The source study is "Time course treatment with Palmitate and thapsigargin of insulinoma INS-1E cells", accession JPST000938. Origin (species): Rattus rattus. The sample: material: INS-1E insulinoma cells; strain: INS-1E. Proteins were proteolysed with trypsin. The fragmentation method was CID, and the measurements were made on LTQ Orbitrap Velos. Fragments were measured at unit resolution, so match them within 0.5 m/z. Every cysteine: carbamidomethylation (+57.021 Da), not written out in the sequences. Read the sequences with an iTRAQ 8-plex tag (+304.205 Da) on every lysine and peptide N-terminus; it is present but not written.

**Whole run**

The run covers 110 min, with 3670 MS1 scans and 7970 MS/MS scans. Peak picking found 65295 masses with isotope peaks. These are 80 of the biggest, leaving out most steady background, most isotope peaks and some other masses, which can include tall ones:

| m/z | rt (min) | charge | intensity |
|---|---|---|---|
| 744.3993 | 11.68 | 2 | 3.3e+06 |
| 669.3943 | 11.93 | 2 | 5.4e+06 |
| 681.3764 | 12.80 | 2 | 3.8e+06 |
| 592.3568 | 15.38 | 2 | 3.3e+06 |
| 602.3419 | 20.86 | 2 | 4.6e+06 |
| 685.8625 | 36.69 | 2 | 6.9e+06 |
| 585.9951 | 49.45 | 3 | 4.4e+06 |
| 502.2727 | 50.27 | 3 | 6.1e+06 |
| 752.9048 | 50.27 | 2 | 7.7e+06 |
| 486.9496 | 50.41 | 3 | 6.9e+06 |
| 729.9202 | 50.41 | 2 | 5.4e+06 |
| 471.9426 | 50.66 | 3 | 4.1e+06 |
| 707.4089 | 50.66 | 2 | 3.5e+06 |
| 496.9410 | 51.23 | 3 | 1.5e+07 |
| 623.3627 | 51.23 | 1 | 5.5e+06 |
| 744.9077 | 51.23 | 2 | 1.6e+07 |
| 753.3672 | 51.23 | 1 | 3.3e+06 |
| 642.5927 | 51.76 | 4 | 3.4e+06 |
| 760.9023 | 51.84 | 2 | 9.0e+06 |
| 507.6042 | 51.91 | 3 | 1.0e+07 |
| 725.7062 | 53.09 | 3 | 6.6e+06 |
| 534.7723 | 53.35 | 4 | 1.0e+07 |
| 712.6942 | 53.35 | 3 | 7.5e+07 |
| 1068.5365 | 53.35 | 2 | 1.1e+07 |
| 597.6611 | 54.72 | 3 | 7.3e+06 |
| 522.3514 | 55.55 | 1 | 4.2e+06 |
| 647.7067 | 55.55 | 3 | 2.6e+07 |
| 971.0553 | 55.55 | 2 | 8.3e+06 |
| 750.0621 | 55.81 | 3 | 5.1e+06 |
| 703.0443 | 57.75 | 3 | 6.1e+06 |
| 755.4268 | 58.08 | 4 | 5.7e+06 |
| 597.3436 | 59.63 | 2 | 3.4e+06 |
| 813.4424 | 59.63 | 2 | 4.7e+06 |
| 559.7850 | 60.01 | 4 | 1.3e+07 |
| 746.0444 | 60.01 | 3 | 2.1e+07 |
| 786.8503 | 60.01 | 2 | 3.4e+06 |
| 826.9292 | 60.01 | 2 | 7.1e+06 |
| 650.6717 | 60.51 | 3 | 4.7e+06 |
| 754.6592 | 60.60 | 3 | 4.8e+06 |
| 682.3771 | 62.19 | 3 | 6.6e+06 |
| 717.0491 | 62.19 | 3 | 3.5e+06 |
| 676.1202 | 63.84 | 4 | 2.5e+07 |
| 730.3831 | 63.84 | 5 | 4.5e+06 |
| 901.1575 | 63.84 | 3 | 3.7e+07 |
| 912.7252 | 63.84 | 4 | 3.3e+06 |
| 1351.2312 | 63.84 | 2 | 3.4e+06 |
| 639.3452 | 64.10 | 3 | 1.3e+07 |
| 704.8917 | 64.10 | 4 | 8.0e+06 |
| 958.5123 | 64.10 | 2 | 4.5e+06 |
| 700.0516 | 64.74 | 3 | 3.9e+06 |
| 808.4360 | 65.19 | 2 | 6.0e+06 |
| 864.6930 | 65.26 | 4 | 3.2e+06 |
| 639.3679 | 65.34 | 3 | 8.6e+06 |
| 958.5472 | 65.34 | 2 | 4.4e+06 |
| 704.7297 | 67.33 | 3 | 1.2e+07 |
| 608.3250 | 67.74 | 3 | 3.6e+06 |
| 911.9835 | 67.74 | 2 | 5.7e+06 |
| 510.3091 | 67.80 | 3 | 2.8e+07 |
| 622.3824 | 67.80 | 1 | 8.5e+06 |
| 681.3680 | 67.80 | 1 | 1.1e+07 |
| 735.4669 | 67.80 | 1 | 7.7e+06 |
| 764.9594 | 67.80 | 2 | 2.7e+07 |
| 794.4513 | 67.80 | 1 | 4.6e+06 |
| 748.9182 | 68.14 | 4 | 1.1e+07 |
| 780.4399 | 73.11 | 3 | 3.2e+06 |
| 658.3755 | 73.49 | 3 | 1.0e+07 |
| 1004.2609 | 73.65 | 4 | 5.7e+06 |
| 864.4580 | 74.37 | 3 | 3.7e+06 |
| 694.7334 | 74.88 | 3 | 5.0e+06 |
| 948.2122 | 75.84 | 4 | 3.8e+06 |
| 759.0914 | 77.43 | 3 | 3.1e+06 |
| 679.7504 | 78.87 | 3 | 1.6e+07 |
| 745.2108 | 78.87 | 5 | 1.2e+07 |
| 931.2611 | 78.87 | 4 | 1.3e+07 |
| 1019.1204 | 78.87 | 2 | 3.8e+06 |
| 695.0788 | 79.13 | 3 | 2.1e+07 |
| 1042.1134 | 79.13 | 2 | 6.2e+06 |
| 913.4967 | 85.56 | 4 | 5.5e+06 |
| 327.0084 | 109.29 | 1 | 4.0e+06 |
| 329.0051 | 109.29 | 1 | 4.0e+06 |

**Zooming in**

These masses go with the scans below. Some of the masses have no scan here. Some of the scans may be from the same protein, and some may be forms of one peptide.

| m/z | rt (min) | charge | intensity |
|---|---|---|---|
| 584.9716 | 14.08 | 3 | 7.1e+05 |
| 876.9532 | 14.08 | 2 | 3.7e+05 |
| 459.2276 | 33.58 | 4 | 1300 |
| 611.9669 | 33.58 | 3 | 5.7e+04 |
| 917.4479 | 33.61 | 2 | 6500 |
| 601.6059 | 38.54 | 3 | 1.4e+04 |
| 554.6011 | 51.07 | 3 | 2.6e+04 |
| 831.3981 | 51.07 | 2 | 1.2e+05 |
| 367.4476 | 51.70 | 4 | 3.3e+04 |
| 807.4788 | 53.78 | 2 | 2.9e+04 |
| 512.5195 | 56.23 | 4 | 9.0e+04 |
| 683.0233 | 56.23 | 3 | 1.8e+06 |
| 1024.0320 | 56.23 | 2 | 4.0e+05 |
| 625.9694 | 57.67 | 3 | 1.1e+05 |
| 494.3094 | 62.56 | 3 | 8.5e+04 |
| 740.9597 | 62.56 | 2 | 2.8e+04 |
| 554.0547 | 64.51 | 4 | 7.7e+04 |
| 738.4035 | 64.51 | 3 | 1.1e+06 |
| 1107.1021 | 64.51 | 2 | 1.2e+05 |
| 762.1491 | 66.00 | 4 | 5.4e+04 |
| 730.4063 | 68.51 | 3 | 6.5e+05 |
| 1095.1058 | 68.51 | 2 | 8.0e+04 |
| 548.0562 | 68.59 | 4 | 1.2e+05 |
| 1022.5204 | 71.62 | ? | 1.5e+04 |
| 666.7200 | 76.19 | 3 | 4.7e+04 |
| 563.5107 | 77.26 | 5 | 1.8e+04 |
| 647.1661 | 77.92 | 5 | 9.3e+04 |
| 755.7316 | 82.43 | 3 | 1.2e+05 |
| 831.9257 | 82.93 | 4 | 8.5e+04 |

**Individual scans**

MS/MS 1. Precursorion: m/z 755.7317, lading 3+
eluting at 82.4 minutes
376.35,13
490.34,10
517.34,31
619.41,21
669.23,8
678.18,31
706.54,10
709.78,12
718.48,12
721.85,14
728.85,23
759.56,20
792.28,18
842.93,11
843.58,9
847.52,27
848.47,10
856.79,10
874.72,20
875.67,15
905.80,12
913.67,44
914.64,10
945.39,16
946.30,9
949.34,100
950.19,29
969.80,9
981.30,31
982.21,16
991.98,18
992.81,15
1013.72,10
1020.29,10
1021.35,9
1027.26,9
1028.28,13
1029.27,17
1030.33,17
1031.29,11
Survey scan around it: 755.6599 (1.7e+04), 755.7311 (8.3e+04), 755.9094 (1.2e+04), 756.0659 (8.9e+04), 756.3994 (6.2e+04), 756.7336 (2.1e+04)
Fragment ions:
376.35,b1+
490.34,b2+
517.34,y5+
619.41,b3+
718.48,b4+
759.56,y7+
847.52,b5+
848.47,b5+ iso1
Peptide: ANEVEQM(ox)IRDLEASIAR - very high
Protein: Cytoplasmic dynein 1 heavy chain 1 (Dync1h1, P38650, Rattus norvegicus)

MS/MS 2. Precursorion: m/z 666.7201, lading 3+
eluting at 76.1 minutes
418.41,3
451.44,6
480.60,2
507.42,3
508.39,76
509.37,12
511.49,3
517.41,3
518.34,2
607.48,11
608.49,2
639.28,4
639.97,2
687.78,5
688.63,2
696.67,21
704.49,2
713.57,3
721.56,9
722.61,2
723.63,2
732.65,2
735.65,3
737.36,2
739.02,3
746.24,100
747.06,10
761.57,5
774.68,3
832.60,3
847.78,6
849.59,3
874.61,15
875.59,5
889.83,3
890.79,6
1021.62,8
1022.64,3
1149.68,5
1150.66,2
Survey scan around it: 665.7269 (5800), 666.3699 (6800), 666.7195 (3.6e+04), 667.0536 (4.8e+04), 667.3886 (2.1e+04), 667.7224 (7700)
Fragment ions:
418.41,b1+
451.44,y1+
508.39,y2+
509.37,y2+ iso1
511.49,b6++
517.41,b2+
607.48,y3+
608.49,y3+ iso1
696.67,b9++
704.49,y4-NH3+
721.56,y4+
722.61,y4+ iso1
746.24,b10++
761.57,b4+
774.68,b11++
832.60,y5-NH3+
849.59,y5+
874.61,b5+
875.59,b5+ iso1
1021.62,b6+
1022.64,b6+ iso1
1149.68,b7+
1150.66,b7+ iso1
Peptide: LVEDIFQQNVGK - very high
Protein: Histone lysine demethylase PHF8 (Phf8, D4AD31, Rattus norvegicus)

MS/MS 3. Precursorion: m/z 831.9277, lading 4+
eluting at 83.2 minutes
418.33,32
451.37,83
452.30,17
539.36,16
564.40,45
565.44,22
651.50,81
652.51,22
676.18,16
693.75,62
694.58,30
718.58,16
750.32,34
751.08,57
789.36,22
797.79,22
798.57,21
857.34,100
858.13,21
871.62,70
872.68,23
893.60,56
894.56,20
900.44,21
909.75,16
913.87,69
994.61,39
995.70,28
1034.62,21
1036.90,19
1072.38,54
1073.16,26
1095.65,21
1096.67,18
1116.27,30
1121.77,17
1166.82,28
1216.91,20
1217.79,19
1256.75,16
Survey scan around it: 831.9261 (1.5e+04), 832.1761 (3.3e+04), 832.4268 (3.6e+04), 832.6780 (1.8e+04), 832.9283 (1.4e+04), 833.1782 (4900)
Fragment ions:
418.33,b1+
451.37,y1+
452.30,y1+ iso1
564.40,y2+
565.44,y2+ iso1
651.50,y3+
652.51,y3+ iso1
857.34,y12++
871.62,y5+
872.68,y5+ iso1
893.60,b5+
894.56,b5+ iso1
900.44,b14++
913.87,y13++
994.61,b6+
995.70,b6+ iso1
1034.62,y6+
1072.38,y16++
1095.65,b7+
1096.67,b7+ iso1
1121.77,y7+
1216.91,y19++
Peptide: IGW(diox)SLTTSGM(ox)LLGEEEFSYGYSLK - moderate
Protein: Heterogeneous nuclear ribonucleoprotein U (Hnrnpu, Q6IMY8, Rattus norvegicus), if the peptide is right

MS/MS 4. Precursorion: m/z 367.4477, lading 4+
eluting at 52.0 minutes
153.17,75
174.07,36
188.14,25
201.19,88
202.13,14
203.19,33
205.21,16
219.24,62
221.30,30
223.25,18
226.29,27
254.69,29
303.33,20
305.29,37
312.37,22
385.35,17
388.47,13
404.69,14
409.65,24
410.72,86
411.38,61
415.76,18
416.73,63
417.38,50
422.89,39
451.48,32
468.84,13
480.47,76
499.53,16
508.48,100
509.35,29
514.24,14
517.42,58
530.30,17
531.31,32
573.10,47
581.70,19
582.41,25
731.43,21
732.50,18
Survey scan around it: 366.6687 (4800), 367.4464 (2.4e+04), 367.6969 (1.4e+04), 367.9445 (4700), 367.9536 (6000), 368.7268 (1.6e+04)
Fragment ions:
226.29,y3++
451.48,y3+
508.48,y4+
Peptide: M(ox)GPAPGQGLYR - very low
Protein: SWI/SNF related, matrix associated, actin dependent regulator of chromatin, subfamily d, member 1 (Smarcd1, D3ZBS9, Rattus norvegicus), if the peptide is right

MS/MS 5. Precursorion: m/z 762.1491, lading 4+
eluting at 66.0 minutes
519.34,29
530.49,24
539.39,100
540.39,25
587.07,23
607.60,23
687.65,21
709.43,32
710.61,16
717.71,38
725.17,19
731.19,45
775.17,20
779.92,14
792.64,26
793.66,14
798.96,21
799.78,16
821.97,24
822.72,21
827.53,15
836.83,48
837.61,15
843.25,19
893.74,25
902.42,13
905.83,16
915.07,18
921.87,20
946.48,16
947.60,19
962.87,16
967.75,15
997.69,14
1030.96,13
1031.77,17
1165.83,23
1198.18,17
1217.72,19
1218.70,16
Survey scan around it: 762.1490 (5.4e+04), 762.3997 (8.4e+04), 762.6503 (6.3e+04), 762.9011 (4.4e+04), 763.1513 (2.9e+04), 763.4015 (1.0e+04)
Fragment ions:
519.34,b2+
530.49,b7++
539.39,y5+
540.39,y5+ iso1
587.07,b8++
607.60,b13+++
709.43,y7+
710.61,y7+ iso1
717.71,b10++
731.19,b16+++
775.17,b11++
779.92,b17+++
836.83,b19+++
1030.96,b15++
Peptide: VDREALALCTDRDLQEM(ox)GIPLGPR - high
Protein: DDHD domain containing 2 (Ddhd2, D3ZJ91, Rattus norvegicus)

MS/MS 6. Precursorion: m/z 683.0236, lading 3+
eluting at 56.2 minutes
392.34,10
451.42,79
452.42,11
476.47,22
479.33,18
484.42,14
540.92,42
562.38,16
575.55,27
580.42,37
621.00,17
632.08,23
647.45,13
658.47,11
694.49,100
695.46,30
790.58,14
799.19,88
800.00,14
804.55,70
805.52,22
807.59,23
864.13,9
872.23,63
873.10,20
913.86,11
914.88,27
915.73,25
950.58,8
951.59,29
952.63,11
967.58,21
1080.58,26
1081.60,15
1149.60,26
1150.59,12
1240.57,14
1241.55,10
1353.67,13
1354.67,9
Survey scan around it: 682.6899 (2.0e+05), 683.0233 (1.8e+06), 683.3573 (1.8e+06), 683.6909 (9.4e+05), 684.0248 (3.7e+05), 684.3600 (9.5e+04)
Fragment ions:
392.34,b1+
451.42,y1+
452.42,y1+ iso1
476.47,b6++
479.33,b2+
484.42,y5++
540.92,b7++
562.38,y2-H2O+
580.42,y2+
621.00,b8++
647.45,a4+
694.49,y3+
695.46,y3+ iso1
799.19,b11++
804.55,b5+
805.52,b5+ iso1
807.59,y4+
950.58,y5-NH3+
951.59,b6+
952.63,b6+ iso1
967.58,y5+
1080.58,b7+
1081.60,b7+ iso1
1240.57,b8+
1241.55,b8+ iso1
1353.67,b9+
1354.67,b9+ iso1
Peptide: SSPVEFECINEK - very high
Protein: Copine 3 (Cpne3, D3ZLA3, Rattus norvegicus)

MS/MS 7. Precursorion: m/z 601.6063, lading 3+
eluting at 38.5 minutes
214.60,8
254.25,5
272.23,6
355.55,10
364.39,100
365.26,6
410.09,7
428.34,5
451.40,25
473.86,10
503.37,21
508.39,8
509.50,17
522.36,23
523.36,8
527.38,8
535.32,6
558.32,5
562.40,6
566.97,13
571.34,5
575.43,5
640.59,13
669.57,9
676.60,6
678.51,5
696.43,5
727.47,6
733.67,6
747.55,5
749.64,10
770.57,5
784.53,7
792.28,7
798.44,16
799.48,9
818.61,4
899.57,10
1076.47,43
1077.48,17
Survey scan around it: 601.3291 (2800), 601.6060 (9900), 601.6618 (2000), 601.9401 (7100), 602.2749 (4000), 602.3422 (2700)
Fragment ions:
254.25,y2-H2O+
364.39,y6++
428.34,y3+
503.37,y8++
727.47,y6+
798.44,b3+
799.48,b3+ iso1
1076.47,b5+
1077.48,b5+ iso1
Peptide: CW(diox)DYDPSDRPR - high
Protein: Protein-tyrosine kinase 2-beta (Ptk2b, P70600, Rattus norvegicus)

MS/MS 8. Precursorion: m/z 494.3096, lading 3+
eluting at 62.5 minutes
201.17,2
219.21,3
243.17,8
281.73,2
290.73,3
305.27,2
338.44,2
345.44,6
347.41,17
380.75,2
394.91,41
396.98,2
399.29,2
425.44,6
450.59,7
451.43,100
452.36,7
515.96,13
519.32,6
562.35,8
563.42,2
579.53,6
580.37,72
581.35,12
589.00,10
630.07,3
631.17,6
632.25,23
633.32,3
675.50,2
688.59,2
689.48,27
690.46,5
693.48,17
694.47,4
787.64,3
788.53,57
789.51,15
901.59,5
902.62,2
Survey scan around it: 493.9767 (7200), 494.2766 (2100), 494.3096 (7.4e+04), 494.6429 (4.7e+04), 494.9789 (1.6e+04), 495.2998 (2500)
Fragment ions:
290.73,y2++
345.44,b4++
347.41,y3++
394.91,b5++
396.98,y4++
425.44,y5++
451.43,y1+ or b6++
515.96,b7++
519.32,b2+
562.35,y2-H2O+
563.42,y2-H2O+ iso1
580.37,y2+
581.35,y2+ iso1
689.48,b4+
690.46,b4+ iso1
693.48,y3+
694.47,y3+ iso1
788.53,b5+
789.51,b5+ iso1
901.59,b6+
902.62,b6+ iso1
Peptide: DVIGVLEK - very high
Protein: Protein-tyrosine kinase 2-beta (Ptk2b, P70600, Rattus norvegicus)

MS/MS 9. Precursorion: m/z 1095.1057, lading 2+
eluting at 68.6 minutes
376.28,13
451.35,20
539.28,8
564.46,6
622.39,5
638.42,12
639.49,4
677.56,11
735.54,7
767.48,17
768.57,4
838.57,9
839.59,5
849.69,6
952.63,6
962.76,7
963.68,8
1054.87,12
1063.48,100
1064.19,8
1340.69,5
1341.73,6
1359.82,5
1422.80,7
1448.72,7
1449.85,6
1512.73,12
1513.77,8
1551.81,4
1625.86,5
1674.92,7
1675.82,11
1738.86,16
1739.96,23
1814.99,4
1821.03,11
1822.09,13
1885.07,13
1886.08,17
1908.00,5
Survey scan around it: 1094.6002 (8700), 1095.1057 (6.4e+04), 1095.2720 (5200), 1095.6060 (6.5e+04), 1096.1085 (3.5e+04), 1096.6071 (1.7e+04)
Fragment ions:
376.28,b1+
451.35,y1+
539.28,b2+
564.46,y2+
638.42,b3+
639.49,b3+ iso1
677.56,y3+
767.48,b4+
768.57,b4+ iso1
838.57,b5+
839.59,b5+ iso1
849.69,y5+
952.63,b6+
962.76,y6+
1063.48,b7-NH3+
1340.69,b9+
1422.80,y10+
1512.73,b11+
1513.77,b11+ iso1
1551.81,y11+
1625.86,b12+
1738.86,b13+
Peptide: AYVEANQM(ox)LGDLIK - very high
Protein: Pyruvate carboxylase, mitochondrial (Pc, P52873, Rattus norvegicus)

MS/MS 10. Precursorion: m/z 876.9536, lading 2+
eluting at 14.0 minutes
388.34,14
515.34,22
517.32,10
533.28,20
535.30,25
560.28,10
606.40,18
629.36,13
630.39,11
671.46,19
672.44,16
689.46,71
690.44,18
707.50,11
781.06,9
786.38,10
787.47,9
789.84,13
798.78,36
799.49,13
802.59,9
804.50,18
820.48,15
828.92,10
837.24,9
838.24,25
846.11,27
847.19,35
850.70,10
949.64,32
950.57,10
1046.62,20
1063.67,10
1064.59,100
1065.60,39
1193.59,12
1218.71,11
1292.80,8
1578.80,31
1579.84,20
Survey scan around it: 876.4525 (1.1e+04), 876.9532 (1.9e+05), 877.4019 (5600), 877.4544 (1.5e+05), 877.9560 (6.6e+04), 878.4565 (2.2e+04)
Fragment ions:
517.32,b2-H2O+
535.30,b2+
560.28,y4+
606.40,b3+
671.46,y5-H2O+
689.46,y5+
690.44,y5+ iso1
707.50,b4+
786.38,y6-H2O+
802.59,b5-H2O+
804.50,y6+
820.48,b5+
949.64,b6+
950.57,b6+ iso1
1046.62,y8+
1064.59,b7+
1065.60,b7+ iso1
1193.59,b8+
1218.71,y10+
1578.80,b11+
1579.84,b11+ iso1
Peptide: TEATLEDEQTRR - very high
Protein: Ribosome-binding protein 1 (Rrbp1, F1M853, Rattus norvegicus)

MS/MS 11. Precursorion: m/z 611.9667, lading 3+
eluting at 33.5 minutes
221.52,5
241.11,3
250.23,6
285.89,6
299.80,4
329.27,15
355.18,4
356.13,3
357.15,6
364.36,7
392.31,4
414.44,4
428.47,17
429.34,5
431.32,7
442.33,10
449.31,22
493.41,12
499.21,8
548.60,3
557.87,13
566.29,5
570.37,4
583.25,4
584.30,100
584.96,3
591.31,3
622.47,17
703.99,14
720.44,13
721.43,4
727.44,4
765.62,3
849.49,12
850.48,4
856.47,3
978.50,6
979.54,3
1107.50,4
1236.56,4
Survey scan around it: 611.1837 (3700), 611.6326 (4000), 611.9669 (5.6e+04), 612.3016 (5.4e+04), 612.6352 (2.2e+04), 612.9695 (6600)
Fragment ions:
250.23,b2++
299.80,b3++
329.27,y3+
364.36,b4++
414.44,a1+
442.33,b1+
493.41,b6++
499.21,b2+
557.87,b7++
570.37,a3+
591.31,y5+
622.47,b8++
703.99,b9++
720.44,y6+
721.43,y6+ iso1
727.44,b4+
849.49,y7+
850.48,y7+ iso1
856.47,b5+
978.50,y8+
979.54,y8+ iso1
1107.50,y9+
1236.56,y10+
Peptide: HGVEEEEEYVGPR - very high
Protein: Bystin (Bysl, Q80WL2, Rattus norvegicus)

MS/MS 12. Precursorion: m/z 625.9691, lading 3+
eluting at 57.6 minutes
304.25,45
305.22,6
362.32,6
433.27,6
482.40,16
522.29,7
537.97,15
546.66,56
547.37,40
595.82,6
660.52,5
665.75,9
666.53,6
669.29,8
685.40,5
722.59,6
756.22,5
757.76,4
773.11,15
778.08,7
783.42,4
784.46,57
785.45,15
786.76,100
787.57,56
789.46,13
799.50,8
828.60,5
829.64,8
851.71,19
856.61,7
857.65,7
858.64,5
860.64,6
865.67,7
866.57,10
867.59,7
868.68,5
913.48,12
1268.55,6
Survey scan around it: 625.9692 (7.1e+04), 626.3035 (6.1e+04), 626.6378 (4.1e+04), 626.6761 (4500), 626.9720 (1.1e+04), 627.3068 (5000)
Fragment ions:
304.25,y2+
362.32,b1+
433.27,y3+
482.40,y7++
522.29,b2+
537.97,y8-H2O++
546.66,y8++
665.75,b8++
685.40,y5-NH3+
722.59,b9++
778.08,b10-H2O++
784.46,b4+
785.45,b4+ iso1
786.76,b10++
799.50,y6-NH3+
851.71,b11++
913.48,b5+
Peptide: GCFDEFNRLEER - very high
Protein: Cytoplasmic dynein 1 heavy chain 1 (Dync1h1, P38650, Rattus norvegicus)

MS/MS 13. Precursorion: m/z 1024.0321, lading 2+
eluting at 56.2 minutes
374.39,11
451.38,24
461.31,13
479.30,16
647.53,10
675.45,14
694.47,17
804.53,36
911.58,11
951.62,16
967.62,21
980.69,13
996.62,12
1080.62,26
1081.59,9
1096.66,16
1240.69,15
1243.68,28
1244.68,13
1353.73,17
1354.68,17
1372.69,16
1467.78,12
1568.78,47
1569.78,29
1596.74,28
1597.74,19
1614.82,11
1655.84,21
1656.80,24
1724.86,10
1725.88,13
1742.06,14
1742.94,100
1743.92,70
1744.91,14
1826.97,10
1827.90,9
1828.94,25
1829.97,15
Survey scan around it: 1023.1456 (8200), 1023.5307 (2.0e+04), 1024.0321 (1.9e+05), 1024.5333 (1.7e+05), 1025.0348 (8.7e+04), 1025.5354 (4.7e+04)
The same neutral mass as scan 6, at another charge and at about the same time. Recurring here: that scan's b2+, b5+, b6+, b7+, b8+, b9+, y3+ and y5+.
Fragment ions:
451.38,y1+ or a2+
461.31,b2-H2O+
479.30,b2+
647.53,a4+
675.45,b4+
694.47,y3+
804.53,b5+
951.62,b6+
967.62,y5+
1080.62,b7+
1081.59,b7+ iso1
1096.66,y6+
1240.69,b8+
1243.68,y7+
1244.68,y7+ iso1
1353.73,b9+
1372.69,y8+
1467.78,b10+
1568.78,y10+
1569.78,y10+ iso1
1596.74,b11+
1597.74,b11+ iso1
1655.84,y11+
1656.80,y11+ iso1
Peptide: SSPVEFECINEK - very high
Protein: Copine 3 (Cpne3, D3ZLA3, Rattus norvegicus)

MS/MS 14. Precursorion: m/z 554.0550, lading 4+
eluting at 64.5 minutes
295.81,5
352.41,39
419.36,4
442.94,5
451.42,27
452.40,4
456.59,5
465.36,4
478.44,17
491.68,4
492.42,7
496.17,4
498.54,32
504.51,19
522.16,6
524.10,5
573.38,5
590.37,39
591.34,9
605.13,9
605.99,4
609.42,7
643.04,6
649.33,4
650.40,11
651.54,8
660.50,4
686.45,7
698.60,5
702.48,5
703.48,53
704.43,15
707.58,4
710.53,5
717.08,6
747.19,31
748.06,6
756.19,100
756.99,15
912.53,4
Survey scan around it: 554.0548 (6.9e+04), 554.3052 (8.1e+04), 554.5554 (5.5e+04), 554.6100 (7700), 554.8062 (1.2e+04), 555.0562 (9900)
Fragment ions:
352.41,b4++
419.36,b1+
451.42,y1+
452.40,y1+ iso1
573.38,b3-NH3+
590.37,b3+
591.34,b3+ iso1
609.42,y3+
643.04,y10++
660.50,b10++
686.45,b4-NH3+
703.48,b4+
704.43,b4+ iso1
707.58,y11++
710.53,y4+
717.08,b11++
747.19,y12-H2O++
756.19,y12++
912.53,b6-NH3+
Peptide: NGNLPEFGDAIATASK - very high
Protein: Talin 1 (Tln1, G3V852, Rattus norvegicus)

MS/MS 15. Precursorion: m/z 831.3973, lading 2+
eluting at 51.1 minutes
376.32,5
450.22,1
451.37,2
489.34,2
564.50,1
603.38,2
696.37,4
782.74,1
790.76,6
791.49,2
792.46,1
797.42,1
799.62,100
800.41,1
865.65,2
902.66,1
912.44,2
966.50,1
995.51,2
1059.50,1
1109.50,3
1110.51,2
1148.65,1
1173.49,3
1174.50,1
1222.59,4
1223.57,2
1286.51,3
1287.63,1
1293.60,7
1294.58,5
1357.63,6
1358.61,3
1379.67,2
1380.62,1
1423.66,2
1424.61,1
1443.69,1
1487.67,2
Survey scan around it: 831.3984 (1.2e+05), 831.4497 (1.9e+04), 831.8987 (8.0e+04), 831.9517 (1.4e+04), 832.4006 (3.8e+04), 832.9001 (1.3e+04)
Fragment ions:
376.32,b1+
450.22,y3+
489.34,b2+
603.38,b3+
696.37,y5+
912.44,y7+
966.50,b6+
1173.49,y9+
1174.50,y9+ iso1
1286.51,y10+
1287.63,y10+ iso1
1487.67,b10+
Peptide: ALNM(ox)SEFVCDR - high
Protein: Ubiquitin carboxyl-terminal hydrolase 4 (Usp4, B2GUZ1, Rattus norvegicus)

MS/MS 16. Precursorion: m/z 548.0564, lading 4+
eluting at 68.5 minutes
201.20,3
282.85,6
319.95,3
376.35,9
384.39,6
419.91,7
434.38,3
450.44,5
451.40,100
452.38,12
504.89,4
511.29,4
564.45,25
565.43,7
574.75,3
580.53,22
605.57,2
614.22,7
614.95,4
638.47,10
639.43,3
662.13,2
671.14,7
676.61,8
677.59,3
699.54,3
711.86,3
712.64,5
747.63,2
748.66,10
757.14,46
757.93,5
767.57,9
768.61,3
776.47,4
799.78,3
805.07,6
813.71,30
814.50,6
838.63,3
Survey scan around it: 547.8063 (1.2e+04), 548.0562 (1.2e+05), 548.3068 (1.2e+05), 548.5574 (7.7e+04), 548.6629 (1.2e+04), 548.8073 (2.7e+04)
Same neutral mass as scan 9, at another charge and at about the same time. The peaks in common include scan 9's b1+, b3+, b4+, b5+, y1+ and y2+.
Fragment ions:
282.85,y2++
376.35,b1+
434.38,y1-NH3+
451.40,y1+
452.38,y1+ iso1
511.29,a2+
564.45,y2+
565.43,y2+ iso1
638.47,b3+
639.43,b3+ iso1
676.61,y9++
699.54,b10++
757.14,b11++
767.57,b4+
768.61,b4+ iso1
776.47,y11++
813.71,b12++
838.63,b5+
Peptide: AYVEANQM(ox)LGDLIK - very high
Protein: Pyruvate carboxylase, mitochondrial (Pc, P52873, Rattus norvegicus)

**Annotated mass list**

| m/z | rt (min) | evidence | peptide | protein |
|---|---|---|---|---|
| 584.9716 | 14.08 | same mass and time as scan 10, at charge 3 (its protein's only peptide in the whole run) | TEATLEDEQTRR | Rrbp1 (rests on one peptide) |
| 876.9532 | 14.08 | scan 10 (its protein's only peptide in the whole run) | TEATLEDEQTRR | Rrbp1 (rests on one peptide) |
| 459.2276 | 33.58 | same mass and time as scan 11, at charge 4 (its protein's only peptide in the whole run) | HGVEEEEEYVGPR | Bysl (rests on one peptide) |
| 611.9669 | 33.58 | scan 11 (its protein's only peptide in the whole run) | HGVEEEEEYVGPR | Bysl (rests on one peptide) |
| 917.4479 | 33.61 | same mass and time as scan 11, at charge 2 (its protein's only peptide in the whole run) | HGVEEEEEYVGPR | Bysl (rests on one peptide) |
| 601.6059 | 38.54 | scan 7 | CW(diox)DYDPSDRPR | Ptk2b |
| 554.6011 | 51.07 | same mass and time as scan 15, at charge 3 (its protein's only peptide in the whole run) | ALNM(ox)SEFVCDR | Usp4 (rests on one peptide) |
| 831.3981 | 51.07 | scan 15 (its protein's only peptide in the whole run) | ALNM(ox)SEFVCDR | Usp4 (rests on one peptide) |
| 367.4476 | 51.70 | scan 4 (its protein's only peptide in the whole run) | M(ox)GPAPGQGLYR (only a guess) | Smarcd1, if the peptide is right (rests on one peptide) |
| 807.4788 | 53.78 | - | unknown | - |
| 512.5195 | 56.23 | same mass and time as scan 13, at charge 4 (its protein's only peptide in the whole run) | SSPVEFECINEK | Cpne3 (rests on one peptide) |
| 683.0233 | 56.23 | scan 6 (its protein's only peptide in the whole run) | SSPVEFECINEK | Cpne3 (rests on one peptide) |
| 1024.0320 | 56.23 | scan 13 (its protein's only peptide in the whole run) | SSPVEFECINEK | Cpne3 (rests on one peptide) |
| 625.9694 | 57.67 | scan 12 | GCFDEFNRLEER | Dync1h1 |
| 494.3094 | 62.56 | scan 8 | DVIGVLEK | Ptk2b |
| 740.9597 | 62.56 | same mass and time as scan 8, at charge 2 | DVIGVLEK | Ptk2b |
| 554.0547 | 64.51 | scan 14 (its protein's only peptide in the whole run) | NGNLPEFGDAIATASK | Tln1 (rests on one peptide) |
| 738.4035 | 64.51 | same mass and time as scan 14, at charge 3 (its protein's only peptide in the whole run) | NGNLPEFGDAIATASK | Tln1 (rests on one peptide) |
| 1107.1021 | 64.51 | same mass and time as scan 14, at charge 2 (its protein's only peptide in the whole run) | NGNLPEFGDAIATASK | Tln1 (rests on one peptide) |
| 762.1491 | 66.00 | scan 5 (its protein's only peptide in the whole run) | VDREALALCTDRDLQEM(ox)GIPLGPR | Ddhd2 (rests on one peptide) |
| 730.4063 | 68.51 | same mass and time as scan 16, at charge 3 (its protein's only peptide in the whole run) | AYVEANQM(ox)LGDLIK | Pc (rests on one peptide) |
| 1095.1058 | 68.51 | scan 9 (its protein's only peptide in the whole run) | AYVEANQM(ox)LGDLIK | Pc (rests on one peptide) |
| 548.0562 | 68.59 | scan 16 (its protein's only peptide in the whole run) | AYVEANQM(ox)LGDLIK | Pc (rests on one peptide) |
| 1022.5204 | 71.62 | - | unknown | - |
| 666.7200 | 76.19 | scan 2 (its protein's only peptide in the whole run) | LVEDIFQQNVGK | Phf8 (rests on one peptide) |
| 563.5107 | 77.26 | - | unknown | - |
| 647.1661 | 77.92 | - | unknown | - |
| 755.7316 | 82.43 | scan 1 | ANEVEQM(ox)IRDLEASIAR | Dync1h1 |
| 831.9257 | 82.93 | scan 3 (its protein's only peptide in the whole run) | IGW(diox)SLTTSGM(ox)LLGEEEFSYGYSLK (uncertain) | Hnrnpu, if the peptide is right (rests on one peptide) |

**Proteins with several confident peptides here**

- Scans 1 and 12: 2 peptides of Cytoplasmic dynein 1 heavy chain 1 (Dync1h1, P38650, Rattus norvegicus). These scans cover residues 1953-1964 and 3428-3444 of its 4644 residues.
- Scans 7 and 8: 2 peptides of Protein-tyrosine kinase 2-beta (Ptk2b, P70600, Rattus norvegicus). These scans cover residues 633-640 and 661-671 of its 1009 residues.